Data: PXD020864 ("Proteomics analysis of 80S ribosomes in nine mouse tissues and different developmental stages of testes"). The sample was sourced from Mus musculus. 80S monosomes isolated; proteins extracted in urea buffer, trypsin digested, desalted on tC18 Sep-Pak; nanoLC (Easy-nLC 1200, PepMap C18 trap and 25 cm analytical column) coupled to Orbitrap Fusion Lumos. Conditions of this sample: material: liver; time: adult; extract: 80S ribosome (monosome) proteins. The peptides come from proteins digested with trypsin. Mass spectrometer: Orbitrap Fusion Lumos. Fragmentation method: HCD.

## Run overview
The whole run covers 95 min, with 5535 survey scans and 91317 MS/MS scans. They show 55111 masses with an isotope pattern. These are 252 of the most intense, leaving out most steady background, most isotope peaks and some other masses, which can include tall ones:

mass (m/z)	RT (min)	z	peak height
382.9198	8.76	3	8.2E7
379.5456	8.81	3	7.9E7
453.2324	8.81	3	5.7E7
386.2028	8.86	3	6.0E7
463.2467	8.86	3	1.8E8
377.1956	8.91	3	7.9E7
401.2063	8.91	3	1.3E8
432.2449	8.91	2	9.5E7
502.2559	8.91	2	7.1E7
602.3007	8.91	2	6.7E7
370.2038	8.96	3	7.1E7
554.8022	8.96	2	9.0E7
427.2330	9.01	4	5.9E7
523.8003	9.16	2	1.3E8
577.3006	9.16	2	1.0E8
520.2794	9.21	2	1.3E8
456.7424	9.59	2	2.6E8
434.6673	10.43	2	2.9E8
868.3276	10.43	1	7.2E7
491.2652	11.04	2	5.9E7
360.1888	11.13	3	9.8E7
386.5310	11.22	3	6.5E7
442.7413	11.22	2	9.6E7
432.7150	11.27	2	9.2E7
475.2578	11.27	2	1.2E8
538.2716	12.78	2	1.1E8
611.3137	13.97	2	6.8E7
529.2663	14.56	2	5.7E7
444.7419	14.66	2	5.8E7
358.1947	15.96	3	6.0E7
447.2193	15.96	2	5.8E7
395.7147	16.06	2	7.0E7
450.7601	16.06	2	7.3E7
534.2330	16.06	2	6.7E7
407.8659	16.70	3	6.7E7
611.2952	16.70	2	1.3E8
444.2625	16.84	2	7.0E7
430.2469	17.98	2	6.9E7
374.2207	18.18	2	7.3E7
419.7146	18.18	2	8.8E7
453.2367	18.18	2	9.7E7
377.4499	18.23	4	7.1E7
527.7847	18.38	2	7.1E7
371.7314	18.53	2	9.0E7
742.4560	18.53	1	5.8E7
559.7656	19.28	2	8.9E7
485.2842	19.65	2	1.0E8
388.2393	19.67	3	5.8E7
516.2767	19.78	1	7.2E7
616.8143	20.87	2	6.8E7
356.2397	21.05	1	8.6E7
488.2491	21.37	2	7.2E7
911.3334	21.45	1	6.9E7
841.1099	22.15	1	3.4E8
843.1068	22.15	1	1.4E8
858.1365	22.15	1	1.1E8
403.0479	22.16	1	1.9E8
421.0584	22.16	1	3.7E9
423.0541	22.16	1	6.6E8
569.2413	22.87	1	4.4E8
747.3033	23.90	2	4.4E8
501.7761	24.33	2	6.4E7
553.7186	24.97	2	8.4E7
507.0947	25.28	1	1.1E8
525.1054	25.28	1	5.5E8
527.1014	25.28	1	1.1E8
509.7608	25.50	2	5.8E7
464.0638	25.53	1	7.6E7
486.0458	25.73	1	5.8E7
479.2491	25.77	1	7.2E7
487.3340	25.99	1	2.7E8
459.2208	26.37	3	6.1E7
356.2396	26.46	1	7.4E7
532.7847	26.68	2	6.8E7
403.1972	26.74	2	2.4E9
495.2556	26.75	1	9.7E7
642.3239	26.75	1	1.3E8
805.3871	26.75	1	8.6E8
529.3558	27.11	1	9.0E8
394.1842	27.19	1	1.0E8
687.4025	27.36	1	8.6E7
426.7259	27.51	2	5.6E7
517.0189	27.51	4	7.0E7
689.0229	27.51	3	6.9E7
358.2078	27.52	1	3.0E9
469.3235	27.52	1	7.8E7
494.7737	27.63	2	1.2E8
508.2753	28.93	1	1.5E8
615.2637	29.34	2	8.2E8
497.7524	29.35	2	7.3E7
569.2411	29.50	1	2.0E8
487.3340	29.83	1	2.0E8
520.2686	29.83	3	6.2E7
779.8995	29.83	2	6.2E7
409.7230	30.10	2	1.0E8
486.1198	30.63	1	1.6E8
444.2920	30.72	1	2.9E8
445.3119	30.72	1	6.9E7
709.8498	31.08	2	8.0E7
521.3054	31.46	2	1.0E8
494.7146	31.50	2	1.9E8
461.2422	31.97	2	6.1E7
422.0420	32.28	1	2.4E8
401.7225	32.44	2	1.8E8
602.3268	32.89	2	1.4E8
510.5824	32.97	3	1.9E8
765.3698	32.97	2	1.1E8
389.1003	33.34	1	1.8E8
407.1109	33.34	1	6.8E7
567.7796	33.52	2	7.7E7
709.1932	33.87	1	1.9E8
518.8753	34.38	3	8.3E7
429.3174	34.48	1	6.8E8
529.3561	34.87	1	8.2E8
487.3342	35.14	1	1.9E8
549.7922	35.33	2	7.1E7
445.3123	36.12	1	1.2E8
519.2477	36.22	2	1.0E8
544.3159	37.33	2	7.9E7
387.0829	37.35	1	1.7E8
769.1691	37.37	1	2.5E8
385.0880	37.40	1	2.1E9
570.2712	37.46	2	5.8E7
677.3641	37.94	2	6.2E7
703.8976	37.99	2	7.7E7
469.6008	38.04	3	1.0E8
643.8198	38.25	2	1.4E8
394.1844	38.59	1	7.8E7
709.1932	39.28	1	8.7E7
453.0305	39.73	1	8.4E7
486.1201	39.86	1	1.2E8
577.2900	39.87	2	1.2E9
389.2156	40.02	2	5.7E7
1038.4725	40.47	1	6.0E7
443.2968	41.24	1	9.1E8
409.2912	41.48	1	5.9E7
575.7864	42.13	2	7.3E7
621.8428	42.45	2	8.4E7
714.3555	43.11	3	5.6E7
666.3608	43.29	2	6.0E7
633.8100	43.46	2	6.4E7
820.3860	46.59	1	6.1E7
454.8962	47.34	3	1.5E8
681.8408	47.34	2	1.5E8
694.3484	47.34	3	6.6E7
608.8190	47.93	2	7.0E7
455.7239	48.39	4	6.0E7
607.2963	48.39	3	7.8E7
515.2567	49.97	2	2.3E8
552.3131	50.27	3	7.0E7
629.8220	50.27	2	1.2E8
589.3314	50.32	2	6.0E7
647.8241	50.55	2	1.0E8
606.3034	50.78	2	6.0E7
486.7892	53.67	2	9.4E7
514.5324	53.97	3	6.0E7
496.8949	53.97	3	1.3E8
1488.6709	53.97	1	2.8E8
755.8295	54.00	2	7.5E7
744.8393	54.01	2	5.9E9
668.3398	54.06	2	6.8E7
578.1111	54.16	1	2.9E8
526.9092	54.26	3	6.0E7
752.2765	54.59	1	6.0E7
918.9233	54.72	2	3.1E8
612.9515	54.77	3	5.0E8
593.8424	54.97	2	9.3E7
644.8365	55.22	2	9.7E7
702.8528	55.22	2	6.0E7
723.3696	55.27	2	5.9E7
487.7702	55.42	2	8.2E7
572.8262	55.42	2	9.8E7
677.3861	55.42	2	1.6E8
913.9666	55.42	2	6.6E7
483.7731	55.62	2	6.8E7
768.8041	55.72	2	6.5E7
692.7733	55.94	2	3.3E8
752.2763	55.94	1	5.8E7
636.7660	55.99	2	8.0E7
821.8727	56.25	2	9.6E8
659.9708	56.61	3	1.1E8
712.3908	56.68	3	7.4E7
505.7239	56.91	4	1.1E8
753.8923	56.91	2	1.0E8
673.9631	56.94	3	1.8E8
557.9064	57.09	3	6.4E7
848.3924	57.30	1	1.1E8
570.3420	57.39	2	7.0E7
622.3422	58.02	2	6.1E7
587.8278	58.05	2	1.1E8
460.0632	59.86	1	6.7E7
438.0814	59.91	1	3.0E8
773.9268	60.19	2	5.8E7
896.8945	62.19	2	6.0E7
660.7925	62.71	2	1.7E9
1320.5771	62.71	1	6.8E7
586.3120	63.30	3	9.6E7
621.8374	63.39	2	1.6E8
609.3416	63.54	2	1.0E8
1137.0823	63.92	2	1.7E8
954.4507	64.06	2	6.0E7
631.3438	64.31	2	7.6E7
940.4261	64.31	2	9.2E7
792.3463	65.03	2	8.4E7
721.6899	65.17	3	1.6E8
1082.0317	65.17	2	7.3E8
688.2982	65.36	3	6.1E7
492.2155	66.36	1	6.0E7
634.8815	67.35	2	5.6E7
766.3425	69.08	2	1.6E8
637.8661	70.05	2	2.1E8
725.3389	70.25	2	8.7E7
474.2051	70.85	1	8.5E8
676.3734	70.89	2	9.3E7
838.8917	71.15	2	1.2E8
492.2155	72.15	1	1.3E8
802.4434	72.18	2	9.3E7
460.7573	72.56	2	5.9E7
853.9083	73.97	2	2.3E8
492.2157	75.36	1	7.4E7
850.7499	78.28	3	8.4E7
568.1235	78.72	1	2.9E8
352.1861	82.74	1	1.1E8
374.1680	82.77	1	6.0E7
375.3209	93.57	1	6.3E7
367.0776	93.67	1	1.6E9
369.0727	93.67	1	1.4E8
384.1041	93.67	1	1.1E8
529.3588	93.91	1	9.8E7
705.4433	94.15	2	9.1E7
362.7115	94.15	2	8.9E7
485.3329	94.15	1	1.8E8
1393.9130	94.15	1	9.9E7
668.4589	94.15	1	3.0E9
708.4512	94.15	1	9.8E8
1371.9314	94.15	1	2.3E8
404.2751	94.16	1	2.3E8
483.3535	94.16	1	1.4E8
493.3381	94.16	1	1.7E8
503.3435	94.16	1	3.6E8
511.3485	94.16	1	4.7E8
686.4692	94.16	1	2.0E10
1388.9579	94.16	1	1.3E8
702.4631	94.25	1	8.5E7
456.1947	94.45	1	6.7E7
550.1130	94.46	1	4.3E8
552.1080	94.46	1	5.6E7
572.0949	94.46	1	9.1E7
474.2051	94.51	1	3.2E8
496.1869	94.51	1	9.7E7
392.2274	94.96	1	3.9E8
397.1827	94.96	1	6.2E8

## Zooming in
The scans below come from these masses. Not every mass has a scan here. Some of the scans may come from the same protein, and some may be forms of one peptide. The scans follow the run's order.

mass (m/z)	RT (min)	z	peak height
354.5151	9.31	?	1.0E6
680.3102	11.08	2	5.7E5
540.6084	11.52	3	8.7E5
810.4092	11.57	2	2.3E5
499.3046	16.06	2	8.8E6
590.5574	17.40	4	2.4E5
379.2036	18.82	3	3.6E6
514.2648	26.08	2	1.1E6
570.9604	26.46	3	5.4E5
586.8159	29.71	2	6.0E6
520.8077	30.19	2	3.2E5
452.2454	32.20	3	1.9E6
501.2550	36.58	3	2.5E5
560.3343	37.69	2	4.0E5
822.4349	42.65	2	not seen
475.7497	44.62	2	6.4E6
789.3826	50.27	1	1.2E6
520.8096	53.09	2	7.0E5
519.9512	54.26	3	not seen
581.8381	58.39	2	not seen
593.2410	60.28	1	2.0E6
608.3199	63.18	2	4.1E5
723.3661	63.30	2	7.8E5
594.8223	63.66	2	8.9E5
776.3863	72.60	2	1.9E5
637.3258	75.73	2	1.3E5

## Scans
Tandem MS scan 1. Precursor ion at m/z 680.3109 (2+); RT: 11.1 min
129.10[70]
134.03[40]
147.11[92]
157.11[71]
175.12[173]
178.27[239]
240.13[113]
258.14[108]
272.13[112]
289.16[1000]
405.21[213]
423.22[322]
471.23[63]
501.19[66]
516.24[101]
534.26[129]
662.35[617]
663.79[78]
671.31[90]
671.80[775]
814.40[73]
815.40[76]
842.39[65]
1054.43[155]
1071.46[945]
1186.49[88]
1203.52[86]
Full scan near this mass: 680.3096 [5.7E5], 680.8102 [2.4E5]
Leading candidate: RGEQQGWNDNR (prob. 0.99)
Protein: Intracellular hyaluronan-binding protein 4 (Habp4, Q9JKS5)
Ions assigned:
y_1-H2O 157.11
y_1 175.12
y_2-NH3 272.13
y_2 289.16
b_4 471.23
precursor-H2O++ 671.31
precursor-NH3++ 671.80
b_7 842.39
b_9-NH3 1054.43
b_9 1071.46
y_10-NH3 1186.49
y_10 1203.52

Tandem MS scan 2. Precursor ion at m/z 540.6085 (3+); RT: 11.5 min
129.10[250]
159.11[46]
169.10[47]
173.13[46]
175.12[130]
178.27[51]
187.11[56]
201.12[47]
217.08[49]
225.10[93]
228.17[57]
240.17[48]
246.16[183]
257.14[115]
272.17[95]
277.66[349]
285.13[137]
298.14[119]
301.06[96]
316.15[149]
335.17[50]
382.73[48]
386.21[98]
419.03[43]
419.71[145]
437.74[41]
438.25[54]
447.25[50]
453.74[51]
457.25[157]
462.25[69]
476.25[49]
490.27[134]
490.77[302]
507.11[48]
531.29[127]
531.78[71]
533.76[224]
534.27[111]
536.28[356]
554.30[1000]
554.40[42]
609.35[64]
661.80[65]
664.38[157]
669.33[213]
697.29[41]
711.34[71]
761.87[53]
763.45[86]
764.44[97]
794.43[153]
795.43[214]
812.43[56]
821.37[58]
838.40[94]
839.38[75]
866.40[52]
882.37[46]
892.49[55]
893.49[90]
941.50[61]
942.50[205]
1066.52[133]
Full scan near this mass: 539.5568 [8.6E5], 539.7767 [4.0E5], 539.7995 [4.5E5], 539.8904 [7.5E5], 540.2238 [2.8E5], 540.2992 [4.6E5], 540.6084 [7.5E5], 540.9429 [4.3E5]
Leading candidate: VKEHQESLDPANPR (prob. 0.99)
Protein: Cytochrome P450 2C44 (Cyp2c23, E9Q5K4)
Ions assigned:
y_1 175.12
b_2 228.17
y_2 272.17
y_5++ 277.66
y_6++ 335.17
y_3 386.21
b_7++ 419.71
y_4 457.25
b_8++ 476.25
b_9++ 533.76
y_5 554.30
y_6 669.33
b_7-NH3 821.37
b_7 838.40
b_9 1066.52
Probably co-isolated: VSEVKPTYR, 2+, precursor 539.80. Ions: b_2 187.11, b_3 316.15, y_4 536.28, y_5 664.38, y_7 892.49

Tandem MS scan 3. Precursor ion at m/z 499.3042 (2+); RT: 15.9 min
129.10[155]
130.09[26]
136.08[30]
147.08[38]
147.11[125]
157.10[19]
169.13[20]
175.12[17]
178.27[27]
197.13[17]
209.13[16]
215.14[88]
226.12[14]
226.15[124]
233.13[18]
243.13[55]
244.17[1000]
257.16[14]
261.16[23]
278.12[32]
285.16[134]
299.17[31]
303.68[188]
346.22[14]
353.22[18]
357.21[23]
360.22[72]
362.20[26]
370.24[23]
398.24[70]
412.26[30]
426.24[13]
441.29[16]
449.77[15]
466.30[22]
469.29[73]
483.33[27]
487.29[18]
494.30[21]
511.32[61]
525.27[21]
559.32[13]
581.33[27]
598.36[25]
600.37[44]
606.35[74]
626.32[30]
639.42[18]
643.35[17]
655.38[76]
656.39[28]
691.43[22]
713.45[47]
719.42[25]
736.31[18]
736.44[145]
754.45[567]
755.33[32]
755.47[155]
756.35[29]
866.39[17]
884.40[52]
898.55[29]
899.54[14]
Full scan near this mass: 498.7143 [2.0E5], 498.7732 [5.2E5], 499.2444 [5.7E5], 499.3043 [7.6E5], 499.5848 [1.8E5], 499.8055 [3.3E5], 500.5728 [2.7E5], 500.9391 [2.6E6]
Leading candidate: VGQLLKDPK (prob. 0.99)
Protein: ATP synthase peripheral stalk subunit OSCP, mitochondrial (Atp5po, Q9DB20)
Ions assigned:
a_2 129.10
y_1-NH3 130.09
y_1 147.11
b_2 157.10
y_2-H2O 226.15
y_2 244.17
a_3 257.16
b_3 285.16
int. GQL 299.17
int. LKD 357.21
a_4 370.24
b_4 398.24
y_7-H2O++ 412.26
y_8++ 449.77
a_5 483.33
y_4 487.29
b_5-NH3 494.30
b_5 511.32
y_5 600.37
b_6 639.42
y_6 713.45
b_7-H2O 736.44
b_7 754.45

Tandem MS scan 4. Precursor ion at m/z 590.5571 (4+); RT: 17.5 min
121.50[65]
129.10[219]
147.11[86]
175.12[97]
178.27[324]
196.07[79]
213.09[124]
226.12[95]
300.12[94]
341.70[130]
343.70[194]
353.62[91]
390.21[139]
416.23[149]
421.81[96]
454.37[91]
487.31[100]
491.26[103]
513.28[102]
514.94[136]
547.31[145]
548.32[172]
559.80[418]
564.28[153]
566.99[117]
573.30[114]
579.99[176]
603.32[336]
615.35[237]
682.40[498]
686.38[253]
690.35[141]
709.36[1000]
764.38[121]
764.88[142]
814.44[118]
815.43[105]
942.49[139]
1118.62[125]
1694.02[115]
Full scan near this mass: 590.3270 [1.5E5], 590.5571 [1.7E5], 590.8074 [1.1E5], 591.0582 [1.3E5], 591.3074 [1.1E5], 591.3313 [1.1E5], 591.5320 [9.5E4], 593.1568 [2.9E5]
Leading candidate: KSLAASGAQQPDSPGGPQPPGQKR (prob. 0.90)
Protein: Intracellular hyaluronan-binding protein 4 (Habp4, Q9JKS5)
Ions assigned:
y_1 175.12
int. PD 213.09
int. QP 226.12
int. PDS 300.12
y_6++ 341.70
b_8++ 343.70
y_11++ 559.80
y_12++ 603.32
b_7 615.35
y_6 682.40
b_8 686.38
y_14++ 709.36
y_15-H2O++ 764.38
y_15-NH3++ 764.88
b_9 814.44
b_10 942.49
y_11 1118.62

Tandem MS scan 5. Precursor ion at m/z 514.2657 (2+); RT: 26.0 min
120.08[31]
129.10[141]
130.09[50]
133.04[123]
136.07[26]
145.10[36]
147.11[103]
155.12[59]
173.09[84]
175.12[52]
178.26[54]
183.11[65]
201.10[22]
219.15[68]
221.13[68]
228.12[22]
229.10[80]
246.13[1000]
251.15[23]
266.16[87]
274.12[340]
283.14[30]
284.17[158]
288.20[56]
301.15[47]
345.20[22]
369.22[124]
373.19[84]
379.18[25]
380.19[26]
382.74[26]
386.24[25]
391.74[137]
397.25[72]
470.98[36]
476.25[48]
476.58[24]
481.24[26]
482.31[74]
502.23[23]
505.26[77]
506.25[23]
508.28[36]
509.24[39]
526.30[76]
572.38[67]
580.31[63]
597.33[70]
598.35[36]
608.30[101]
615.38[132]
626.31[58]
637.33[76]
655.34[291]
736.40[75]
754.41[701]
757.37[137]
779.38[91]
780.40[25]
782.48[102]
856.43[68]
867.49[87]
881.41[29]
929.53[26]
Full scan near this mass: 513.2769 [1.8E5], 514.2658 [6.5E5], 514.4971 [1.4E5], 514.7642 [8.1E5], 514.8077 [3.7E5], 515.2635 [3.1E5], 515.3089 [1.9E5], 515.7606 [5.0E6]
Leading candidate: C(cam)LVEELHK (prob. 0.99)
Protein: Cytochrome P450 2C44 (Cyp2c23, E9Q5K4)
Ions assigned:
y_1-H2O 129.10
y_1-NH3 130.09
a_1 133.04
y_1 147.11
a_2 246.13
int. LH 251.15
y_2-H2O 266.16
b_2 274.12
y_2 284.17
a_3 345.20
b_3 373.19
int. ELH 380.19
y_3 397.25
b_4 502.23
precursor-H2O++ 505.26
int. EELH 509.24
y_4 526.30
y_5-H2O 637.33
y_5 655.34
y_6-H2O 736.40
y_6 754.41
y_7 867.49
b_7 881.41
Probably co-isolated: TAVC(cam)DIPPR, 2+, precursor 514.76. Ions: b_2 173.09, y_1 175.12, y_3 369.22, y_5 597.33, y_6 757.37, y_7 856.43

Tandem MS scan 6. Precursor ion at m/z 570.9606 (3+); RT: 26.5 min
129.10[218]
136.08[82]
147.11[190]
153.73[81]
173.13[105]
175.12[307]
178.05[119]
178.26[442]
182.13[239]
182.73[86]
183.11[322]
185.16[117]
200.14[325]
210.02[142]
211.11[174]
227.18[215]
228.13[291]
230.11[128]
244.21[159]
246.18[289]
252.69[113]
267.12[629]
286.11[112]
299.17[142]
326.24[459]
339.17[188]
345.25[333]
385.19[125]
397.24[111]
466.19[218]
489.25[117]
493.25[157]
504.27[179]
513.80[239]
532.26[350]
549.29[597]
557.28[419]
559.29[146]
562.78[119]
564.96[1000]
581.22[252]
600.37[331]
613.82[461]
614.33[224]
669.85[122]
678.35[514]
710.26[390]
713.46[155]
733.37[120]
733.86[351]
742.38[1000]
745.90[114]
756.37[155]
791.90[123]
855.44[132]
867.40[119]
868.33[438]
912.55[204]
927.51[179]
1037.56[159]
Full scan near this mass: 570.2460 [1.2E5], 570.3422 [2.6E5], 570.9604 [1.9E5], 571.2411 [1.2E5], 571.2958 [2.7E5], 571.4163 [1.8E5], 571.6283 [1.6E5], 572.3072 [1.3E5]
Leading candidate: QVQEIQSHMGRLER (prob. 0.99)
Protein: Golgi SNAP receptor complex member 2 (Gosr2, O35166)
Ions assigned:
y_1 175.12
a_2 200.14
b_2-NH3 211.11
b_2 228.13
b_3-NH3 339.17
y_8++ 493.25
b_9-H2O++ 532.26
y_9++ 557.28
precursor-H2O+++ 564.96
y_10++ 613.82
y_11++ 678.35
y_12-H2O++ 733.37
y_12-NH3++ 733.86
y_12++ 742.38
y_13++ 791.90

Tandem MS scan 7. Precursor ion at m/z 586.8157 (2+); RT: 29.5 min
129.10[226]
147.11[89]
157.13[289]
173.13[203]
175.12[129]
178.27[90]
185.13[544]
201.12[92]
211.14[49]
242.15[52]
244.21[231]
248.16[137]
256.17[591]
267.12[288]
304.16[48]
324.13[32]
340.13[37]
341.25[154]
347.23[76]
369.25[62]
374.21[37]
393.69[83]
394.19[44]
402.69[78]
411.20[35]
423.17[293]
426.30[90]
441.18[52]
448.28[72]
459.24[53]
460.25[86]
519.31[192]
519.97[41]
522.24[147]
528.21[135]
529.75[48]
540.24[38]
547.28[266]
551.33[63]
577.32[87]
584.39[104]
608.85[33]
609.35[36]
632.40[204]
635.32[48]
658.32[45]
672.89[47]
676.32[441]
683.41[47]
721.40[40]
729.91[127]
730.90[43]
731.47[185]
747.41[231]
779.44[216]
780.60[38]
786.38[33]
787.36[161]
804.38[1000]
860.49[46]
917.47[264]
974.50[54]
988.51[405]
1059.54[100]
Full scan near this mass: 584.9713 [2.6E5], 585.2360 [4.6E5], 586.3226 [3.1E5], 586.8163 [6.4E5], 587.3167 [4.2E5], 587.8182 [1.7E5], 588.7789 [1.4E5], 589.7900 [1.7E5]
Leading candidate: LAAIQESGVER (prob. 0.99)
Protein: Proteasome subunit beta type-6 (Psmb6, Q60692)
Ions assigned:
a_2 157.13
y_1 175.12
b_2 185.13
int. IQ 242.15
b_3 256.17
y_2 304.16
a_4 341.25
b_4 369.25
y_7-H2O++ 393.69
y_7++ 402.69
y_8++ 459.24
y_4 460.25
y_5 547.28
y_6-H2O 658.32
y_6 676.32
y_7-H2O 786.38
y_7-NH3 787.36
y_7 804.38
y_8 917.47
y_9 988.51
y_10 1059.54

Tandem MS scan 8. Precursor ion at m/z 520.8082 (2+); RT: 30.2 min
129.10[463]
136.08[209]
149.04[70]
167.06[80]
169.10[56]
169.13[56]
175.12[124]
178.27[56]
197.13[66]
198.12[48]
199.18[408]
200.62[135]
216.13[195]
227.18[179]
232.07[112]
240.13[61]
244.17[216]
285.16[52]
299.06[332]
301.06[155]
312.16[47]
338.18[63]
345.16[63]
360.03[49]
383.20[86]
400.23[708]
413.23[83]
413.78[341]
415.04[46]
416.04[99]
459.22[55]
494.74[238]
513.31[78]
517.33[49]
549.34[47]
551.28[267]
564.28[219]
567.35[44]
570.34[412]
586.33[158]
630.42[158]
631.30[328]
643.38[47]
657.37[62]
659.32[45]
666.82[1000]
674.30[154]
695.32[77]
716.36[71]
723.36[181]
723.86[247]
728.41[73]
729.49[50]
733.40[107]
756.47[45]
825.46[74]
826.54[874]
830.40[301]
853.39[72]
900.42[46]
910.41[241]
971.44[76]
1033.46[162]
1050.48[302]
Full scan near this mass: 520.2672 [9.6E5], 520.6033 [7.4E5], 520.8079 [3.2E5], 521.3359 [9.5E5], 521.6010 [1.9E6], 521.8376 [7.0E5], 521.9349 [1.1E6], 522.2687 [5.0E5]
Leading candidate: VGQLLK(carb)DPK (prob. 0.35)
Protein: ATP synthase peripheral stalk subunit OSCP, mitochondrial (Atp5po, Q9DB20), if the peptide is right
Ions assigned:
a_2 129.10
y_2 244.17
b_3 285.16
y_5 643.38
y_6 756.47

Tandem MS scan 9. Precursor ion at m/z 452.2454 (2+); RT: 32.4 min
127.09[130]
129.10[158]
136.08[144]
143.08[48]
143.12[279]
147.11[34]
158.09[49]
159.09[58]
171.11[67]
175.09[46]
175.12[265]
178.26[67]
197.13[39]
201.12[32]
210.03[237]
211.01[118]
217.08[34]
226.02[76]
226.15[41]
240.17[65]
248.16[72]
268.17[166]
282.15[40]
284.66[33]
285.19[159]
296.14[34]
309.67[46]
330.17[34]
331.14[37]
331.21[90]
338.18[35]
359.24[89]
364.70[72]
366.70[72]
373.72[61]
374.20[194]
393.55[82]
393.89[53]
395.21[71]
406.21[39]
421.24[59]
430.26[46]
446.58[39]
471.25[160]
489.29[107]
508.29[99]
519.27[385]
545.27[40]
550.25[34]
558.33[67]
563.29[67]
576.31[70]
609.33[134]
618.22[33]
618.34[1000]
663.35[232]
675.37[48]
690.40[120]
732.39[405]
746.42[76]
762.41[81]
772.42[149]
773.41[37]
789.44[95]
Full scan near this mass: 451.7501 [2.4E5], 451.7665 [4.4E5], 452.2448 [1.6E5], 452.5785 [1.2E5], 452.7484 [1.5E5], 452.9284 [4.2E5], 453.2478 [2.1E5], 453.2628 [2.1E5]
Leading candidate: no reliable match

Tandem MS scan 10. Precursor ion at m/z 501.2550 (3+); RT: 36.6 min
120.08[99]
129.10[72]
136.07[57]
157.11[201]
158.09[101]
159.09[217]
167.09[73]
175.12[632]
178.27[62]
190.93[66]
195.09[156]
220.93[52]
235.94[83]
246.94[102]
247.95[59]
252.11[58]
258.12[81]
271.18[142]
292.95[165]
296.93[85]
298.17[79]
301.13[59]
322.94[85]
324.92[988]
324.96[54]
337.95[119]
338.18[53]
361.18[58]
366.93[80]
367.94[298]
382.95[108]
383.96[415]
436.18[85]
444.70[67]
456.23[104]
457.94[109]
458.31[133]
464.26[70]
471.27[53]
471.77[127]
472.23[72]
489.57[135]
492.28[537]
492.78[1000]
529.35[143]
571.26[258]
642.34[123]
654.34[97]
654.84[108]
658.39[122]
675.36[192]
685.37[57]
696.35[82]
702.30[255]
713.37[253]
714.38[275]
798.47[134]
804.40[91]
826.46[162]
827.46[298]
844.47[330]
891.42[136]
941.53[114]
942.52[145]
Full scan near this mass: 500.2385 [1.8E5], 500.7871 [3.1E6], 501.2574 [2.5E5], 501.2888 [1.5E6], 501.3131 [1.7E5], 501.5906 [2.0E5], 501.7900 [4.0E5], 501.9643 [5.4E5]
Leading candidate: GHGIVFSEGERWK (prob. 0.90)
Protein: Cytochrome P450 2C44 (Cyp2c23, E9Q5K4)
Ions assigned:
Imm-F 120.08
y_1-H2O 129.10
Imm-W 159.09
a_2 167.09
b_2 195.09
b_3 252.11
y_5++ 338.18
b_5 464.26
y_11++ 654.34
y_11++ 13C 654.84
y_5 675.36
y_6 804.40
y_7 891.42

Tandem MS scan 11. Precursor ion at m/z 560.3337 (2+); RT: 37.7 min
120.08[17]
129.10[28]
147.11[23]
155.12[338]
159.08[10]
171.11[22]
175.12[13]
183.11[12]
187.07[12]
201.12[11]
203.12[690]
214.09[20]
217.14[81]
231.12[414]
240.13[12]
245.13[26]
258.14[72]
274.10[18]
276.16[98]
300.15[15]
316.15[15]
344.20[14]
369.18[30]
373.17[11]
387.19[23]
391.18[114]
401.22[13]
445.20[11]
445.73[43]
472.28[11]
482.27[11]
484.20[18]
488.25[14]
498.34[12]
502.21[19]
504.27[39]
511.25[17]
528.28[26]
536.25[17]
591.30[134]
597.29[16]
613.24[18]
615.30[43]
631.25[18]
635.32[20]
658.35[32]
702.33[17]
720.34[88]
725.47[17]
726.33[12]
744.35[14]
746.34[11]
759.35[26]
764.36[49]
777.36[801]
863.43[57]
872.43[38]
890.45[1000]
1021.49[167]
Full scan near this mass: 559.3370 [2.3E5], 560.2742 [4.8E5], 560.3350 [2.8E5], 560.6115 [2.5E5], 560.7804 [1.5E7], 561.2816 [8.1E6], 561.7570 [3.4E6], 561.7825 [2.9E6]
Leading candidate: GVTHNIPLLR (prob. 0.90)
Protein: Propionyl-CoA carboxylase alpha chain, mitochondrial (Pcca, Q91ZA3)
Ions assigned:
a_2 129.10
y_1 175.12
b_3-H2O 240.13
b_3 258.14
y_4 498.34
y_6 725.47
Probably co-isolated: VMIGESIDEK, 2+, precursor 560.78. Ions: y_1 147.11, b_2 231.12, y_2 276.16, b_3 344.20, y_3 391.18, b_4 401.22, y_4 504.27, y_5 591.30, y_6 720.34, y_7 777.36, y_8 890.45, y_9 1021.49

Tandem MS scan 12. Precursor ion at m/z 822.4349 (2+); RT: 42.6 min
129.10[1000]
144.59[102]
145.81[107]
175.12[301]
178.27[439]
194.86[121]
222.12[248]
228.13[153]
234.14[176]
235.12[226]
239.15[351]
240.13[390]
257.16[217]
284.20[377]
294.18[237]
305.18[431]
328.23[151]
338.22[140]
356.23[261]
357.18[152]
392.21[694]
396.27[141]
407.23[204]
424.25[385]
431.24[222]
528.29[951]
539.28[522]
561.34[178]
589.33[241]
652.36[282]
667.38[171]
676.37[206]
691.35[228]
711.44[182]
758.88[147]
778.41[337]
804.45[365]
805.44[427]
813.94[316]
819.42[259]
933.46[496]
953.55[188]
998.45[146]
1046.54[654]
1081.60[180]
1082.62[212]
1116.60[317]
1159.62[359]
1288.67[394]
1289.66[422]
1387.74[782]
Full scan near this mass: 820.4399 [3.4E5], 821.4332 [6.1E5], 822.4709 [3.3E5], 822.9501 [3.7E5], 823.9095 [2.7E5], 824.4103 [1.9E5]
Leading candidate: KQVLEIQR(cit)EDTQR (prob. 0.45)
Protein: Lipase maturation factor 1 (Lmf1, Q3U3R4), if the peptide is right
Ions assigned:
y_1 175.12
b_2-H2O 239.15
b_2-NH3 240.13
b_2 257.16
a_3 328.23
b_3-H2O 338.22
b_3 356.23
b_6 711.44
precursor-NH3++ 813.94
y_8 1046.54
y_10 1288.67
y_10 13C 1289.66
y_11 1387.74

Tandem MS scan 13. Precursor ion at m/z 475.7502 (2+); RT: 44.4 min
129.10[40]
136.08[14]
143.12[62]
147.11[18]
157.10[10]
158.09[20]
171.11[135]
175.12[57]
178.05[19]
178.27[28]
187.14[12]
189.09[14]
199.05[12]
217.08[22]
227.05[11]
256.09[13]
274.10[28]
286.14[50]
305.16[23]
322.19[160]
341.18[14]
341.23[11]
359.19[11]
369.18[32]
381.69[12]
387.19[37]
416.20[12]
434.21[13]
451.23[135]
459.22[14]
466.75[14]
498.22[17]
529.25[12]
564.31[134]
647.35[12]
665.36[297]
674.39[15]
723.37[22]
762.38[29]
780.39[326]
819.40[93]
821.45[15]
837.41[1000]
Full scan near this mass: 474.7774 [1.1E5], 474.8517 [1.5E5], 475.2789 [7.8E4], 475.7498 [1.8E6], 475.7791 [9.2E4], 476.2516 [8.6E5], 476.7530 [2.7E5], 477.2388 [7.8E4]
Leading candidate: IGDTIEFR (prob. 0.99)
Protein: NADH-cytochrome b5 reductase 3 (Cyb5r3, Q9DCN2)
Ions assigned:
a_2 143.12
y_1-NH3 158.09
b_2 171.11
y_1 175.12
int. DT-CO 189.09
int. DT 217.08
int. GDT-H2O 256.09
int. GDT 274.10
b_3 286.14
y_2-NH3 305.16
y_2 322.19
a_4 359.19
b_4-H2O 369.18
y_6-H2O++ 381.69
b_4 387.19
y_3-NH3 434.21
y_3 451.23
y_4 564.31
y_5-H2O 647.35
y_5 665.36
y_6-H2O 762.38
y_6 780.39
y_7-H2O 819.40
y_7 837.41

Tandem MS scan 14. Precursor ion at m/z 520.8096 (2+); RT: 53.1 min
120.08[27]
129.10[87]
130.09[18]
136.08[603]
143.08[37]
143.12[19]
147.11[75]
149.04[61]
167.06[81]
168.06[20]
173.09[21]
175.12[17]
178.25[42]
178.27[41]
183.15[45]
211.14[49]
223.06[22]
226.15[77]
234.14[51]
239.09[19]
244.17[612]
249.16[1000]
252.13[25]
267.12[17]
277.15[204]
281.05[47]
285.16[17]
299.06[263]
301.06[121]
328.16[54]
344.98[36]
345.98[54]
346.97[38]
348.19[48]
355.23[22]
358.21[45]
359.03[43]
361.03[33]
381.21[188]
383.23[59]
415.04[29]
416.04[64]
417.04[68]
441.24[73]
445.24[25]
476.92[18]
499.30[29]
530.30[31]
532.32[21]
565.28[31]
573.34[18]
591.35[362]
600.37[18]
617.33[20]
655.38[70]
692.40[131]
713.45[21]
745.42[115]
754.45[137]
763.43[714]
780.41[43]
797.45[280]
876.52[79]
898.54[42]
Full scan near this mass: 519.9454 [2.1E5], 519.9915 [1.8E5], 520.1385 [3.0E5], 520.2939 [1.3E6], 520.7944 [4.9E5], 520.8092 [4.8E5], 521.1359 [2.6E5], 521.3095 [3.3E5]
Compared with scan 3, this peptide measures about 43.01 Da heavier. Shared peaks include that scan's y_1, y_2, y_5 and y_6. Shifted by that mass: scan 3's b_3 to 328.16, b_4 to 441.24, b_7 to 797.45.
Leading candidate: (carb)-VGQLLKDPK (prob. 0.85)
Protein: ATP synthase peripheral stalk subunit OSCP, mitochondrial (Atp5po, Q9DB20)
Ions assigned:
y_1-H2O 129.10
y_1-NH3 130.09
b_1 143.08
y_1 147.11
y_2-H2O 226.15
y_2 244.17
b_3 328.16
b_4 441.24
y_5 600.37
y_6 713.45
b_7 797.45
y_8 898.54

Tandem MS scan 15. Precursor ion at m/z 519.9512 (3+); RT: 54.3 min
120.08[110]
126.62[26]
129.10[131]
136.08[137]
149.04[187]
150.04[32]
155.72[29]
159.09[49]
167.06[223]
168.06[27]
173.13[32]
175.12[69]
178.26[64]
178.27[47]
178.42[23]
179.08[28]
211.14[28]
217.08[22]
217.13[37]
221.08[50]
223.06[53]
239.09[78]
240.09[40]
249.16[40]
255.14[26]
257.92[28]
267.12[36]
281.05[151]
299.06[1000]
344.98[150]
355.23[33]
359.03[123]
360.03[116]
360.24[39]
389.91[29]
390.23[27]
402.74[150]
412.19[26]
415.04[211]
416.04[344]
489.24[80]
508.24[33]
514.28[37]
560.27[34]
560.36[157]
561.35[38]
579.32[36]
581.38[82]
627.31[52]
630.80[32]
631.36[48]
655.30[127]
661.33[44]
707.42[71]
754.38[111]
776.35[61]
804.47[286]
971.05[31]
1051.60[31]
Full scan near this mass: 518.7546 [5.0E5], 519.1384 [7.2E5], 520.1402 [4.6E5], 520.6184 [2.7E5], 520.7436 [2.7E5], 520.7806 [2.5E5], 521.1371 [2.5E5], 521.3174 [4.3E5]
Leading candidate: KTDYFVPFSLGKR (prob. 0.99)
Protein: Cytochrome P450 2C44 (Cyp2c23, E9Q5K4)
Ions assigned:
Imm-F 120.08
Imm-Y 136.08
y_1 175.12
y_3 360.24
y_7++ 402.74
b_4 508.24
precursor-NH3+++ 514.28
y_5 560.36
a_5 627.31
b_5 655.30
y_6 707.42
b_6 754.38
y_7 804.47

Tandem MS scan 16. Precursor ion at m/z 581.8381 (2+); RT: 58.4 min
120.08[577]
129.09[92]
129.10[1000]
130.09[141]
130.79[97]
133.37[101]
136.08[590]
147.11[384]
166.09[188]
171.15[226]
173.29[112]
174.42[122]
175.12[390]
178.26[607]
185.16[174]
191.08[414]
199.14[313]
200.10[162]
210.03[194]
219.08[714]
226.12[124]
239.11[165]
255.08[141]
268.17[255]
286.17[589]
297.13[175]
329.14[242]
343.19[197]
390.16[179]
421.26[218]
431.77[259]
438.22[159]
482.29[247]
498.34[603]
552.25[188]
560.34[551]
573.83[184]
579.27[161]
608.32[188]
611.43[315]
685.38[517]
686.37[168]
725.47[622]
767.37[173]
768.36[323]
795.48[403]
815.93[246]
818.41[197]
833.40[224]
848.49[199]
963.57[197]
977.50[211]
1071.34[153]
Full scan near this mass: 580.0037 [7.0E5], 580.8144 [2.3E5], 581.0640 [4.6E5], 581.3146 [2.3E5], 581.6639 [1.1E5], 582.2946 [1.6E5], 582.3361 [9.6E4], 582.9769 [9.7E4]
Compared with scan 11, the neutral mass is about 43.01 Da heavier. Shared peaks include that scan's y_1, y_4 and y_6.
Leading candidate: (carb)-GVTHNIPLLR (prob. 0.80)
Protein: Propionyl-CoA carboxylase alpha chain, mitochondrial (Pcca, Q91ZA3), if the peptide is right
Ions assigned:
y_1 175.12
b_2 200.10
y_7++ 431.77
b_4 438.22
y_8++ 482.29
y_4 498.34
b_5 552.25
y_5 611.43
y_6 725.47
y_8 963.57

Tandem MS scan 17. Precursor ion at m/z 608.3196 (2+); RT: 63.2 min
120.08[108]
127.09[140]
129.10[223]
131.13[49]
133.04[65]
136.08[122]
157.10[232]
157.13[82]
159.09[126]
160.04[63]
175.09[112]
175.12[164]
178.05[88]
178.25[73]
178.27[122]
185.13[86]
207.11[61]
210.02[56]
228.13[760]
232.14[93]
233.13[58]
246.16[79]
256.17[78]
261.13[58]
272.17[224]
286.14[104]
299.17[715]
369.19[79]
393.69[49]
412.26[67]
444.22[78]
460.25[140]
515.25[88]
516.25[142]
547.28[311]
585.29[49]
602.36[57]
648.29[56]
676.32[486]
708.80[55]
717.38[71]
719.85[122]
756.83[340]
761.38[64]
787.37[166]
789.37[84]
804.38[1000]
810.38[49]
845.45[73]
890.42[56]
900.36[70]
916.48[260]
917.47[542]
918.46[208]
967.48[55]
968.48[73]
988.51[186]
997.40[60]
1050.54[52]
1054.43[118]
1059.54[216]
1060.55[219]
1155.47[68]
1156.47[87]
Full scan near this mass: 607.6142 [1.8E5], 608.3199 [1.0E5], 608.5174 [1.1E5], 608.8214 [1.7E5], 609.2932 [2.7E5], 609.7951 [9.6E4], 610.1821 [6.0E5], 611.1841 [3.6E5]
Relative to scan 7, this peptide measures about 43.01 Da heavier. Shared peaks include that scan's y_1, y_4, y_5, y_7, y_8, y_9 and y_10. Shifted by that mass: scan 7's b_2 to 228.13, b_3 to 299.17, b_4 to 412.26.
Leading candidate: (carb)-LAAIQESGVER (prob. 0.90)
Protein: Proteasome subunit beta type-6 (Psmb6, Q60692)
Ions assigned:
a_1 129.10
b_1 157.10
int. AI-CO 157.13
y_1 175.12
int. AI 185.13
b_2 228.13
int. AAI 256.17
int. GVE 286.14
b_3 299.17
y_7-H2O++ 393.69
b_4 412.26
y_4 460.25
y_5 547.28
y_7 804.38
y_8 917.47
y_9 988.51
y_10 1059.54
y_10 13C 1060.55

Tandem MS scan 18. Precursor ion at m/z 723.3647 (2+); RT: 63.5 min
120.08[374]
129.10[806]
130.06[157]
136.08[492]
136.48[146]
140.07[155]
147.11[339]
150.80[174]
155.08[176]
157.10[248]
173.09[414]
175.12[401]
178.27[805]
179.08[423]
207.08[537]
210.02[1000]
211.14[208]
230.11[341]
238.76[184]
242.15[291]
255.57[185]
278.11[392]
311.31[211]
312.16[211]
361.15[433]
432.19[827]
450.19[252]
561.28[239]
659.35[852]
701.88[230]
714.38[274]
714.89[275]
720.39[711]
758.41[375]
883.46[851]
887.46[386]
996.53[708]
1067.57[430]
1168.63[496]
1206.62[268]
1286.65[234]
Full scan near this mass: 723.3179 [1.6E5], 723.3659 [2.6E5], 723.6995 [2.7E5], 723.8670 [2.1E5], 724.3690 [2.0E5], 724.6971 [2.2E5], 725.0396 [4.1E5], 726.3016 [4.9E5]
Leading candidate: (carb)-YATALYSAASKEK (prob. 0.80)
Protein: ATP synthase peripheral stalk subunit OSCP, mitochondrial (Atp5po, Q9DB20), if the peptide is right
Ions assigned:
y_1-H2O 129.10
Imm-Y 136.08
y_1 147.11
int. AT-H2O 155.08
int. AT 173.09
a_1 179.08
b_1 207.08
int. SAA 230.11
b_2 278.11
b_3-H2O 361.15
b_4-H2O 432.19
b_4 450.19
y_7 720.39
y_8 883.46
y_9 996.53
y_10 1067.57
y_11 1168.63

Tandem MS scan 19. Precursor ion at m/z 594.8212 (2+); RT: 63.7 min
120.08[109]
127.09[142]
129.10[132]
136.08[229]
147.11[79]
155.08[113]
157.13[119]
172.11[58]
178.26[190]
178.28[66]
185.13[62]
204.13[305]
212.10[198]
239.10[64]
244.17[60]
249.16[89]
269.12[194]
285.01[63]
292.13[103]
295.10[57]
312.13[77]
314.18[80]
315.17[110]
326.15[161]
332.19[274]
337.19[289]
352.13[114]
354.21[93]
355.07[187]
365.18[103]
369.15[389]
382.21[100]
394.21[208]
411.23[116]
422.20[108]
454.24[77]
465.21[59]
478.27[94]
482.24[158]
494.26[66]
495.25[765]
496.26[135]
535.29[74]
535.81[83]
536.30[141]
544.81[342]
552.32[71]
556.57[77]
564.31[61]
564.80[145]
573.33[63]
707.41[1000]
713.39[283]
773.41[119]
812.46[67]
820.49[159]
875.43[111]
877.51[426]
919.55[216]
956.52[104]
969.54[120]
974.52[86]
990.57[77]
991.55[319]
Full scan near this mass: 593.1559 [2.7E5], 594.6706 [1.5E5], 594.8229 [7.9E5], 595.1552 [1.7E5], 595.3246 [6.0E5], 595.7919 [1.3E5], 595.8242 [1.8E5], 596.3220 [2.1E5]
Leading candidate: (carb)-GPNGLLVYQGK (prob. 0.85)
Protein: NADH-cytochrome b5 reductase 3 (Cyb5r3, Q9DCN2)
Ions assigned:
y_1-H2O 129.10
Imm-Y 136.08
y_1 147.11
y_2 204.13
int. PN 212.10
int. PNG 269.12
int. YQ 292.13
b_3-NH3 295.10
b_3 312.13
y_3-H2O 314.18
y_3-NH3 315.17
y_3 332.19
b_4-NH3 352.13
b_4 369.15
int. PNGL 382.21
a_5 454.24
b_5-NH3 465.21
b_5 482.24
y_4 495.25
y_10-NH3++ 536.30
y_10++ 544.81
y_6 707.41
y_7 820.49
y_8 877.51
y_9-NH3 974.52
y_9 991.55

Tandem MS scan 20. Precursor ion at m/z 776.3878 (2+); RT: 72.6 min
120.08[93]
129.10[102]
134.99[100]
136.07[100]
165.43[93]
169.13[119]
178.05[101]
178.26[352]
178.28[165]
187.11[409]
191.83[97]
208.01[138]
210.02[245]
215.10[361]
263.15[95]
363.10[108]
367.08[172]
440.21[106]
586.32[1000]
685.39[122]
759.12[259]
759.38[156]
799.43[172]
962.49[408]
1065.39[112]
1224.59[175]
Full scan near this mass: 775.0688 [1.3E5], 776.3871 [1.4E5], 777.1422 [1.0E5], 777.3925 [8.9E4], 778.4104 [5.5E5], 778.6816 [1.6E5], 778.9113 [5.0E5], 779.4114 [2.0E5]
Leading candidate: DVLDFYNVPVQDK (prob. 0.99)
Protein: Large ribosomal subunit protein mL50 (Mrpl50, Q8VDT9)
Ions assigned:
Imm-F 120.08
y_1-H2O 129.10
Imm-Y 136.07
a_2 187.11
b_2 215.10
int. PVQD 440.21
y_5 586.32
y_6 685.39
y_7 799.43
y_8 962.49
y_10 1224.59

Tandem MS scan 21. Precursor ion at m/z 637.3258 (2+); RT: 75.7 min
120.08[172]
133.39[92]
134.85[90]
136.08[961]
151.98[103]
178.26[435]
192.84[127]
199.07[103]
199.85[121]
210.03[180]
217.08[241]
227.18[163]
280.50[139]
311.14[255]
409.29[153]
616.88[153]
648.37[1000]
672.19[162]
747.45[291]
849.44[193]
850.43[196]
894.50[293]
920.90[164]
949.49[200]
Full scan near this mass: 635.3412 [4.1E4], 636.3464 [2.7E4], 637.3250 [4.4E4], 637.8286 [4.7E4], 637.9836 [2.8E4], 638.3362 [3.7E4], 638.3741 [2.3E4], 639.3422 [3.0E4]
Leading candidate: TDYFVPFSLGK (prob. 0.90)
Protein: Cytochrome P450 2C44 (Cyp2c23, E9Q5K4)
Ions assigned:
Imm-F 120.08
Imm-Y 136.08
b_2-H2O 199.07
b_2 217.08
int. YF 311.14
y_6 648.37
y_7 747.45
y_8 894.50

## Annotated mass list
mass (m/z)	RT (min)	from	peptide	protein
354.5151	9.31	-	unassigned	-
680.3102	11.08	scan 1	RGEQQGWNDNR	Habp4
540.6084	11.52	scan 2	VKEHQESLDPANPR	Cyp2c23
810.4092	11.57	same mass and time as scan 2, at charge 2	VKEHQESLDPANPR	Cyp2c23
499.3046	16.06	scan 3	VGQLLKDPK	Atp5po
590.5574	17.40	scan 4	KSLAASGAQQPDSPGGPQPPGQKR	Habp4
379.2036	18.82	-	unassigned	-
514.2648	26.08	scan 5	C(cam)LVEELHK	Cyp2c23
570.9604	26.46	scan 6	QVQEIQSHMGRLER	Gosr2
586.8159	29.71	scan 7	LAAIQESGVER	Psmb6
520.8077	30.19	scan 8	VGQLLK(carb)DPK (only a guess)	Atp5po, if the peptide is right
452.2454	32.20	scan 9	unassigned	-
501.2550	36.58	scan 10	GHGIVFSEGERWK	Cyp2c23
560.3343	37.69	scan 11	GVTHNIPLLR	Pcca
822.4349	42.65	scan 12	KQVLEIQR(cit)EDTQR (only a guess)	Lmf1, if the peptide is right
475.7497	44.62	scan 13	IGDTIEFR	Cyb5r3
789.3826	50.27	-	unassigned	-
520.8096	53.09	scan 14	(carb)-VGQLLKDPK	Atp5po
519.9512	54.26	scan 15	KTDYFVPFSLGKR	Cyp2c23
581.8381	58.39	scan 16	(carb)-GVTHNIPLLR (uncertain)	Pcca, if the peptide is right
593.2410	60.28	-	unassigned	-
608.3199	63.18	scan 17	(carb)-LAAIQESGVER	Psmb6
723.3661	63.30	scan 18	(carb)-YATALYSAASKEK (uncertain)	Atp5po, if the peptide is right
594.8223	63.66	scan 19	(carb)-GPNGLLVYQGK	Cyb5r3
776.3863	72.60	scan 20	DVLDFYNVPVQDK	Mrpl50
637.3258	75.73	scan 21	TDYFVPFSLGK	Cyp2c23

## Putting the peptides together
- Scans 1 and 4: 2 peptides of Intracellular hyaluronan-binding protein 4 (Habp4, Q9JKS5). These scans cover residues 96-119 and 123-133 of its 411 residues.
- Scans 2, 5, 10, 15 and 21: 5 peptides of Cytochrome P450 2C44 (Cyp2c23, E9Q5K4). These scans cover residues 113-125, 155-162, 252-265 and 425-437 of its 494 residues.
- Scans 13 and 19: 2 peptides of NADH-cytochrome b5 reductase 3 (Cyb5r3, Q9DCN2). These scans cover residues 136-154 of its 301 residues.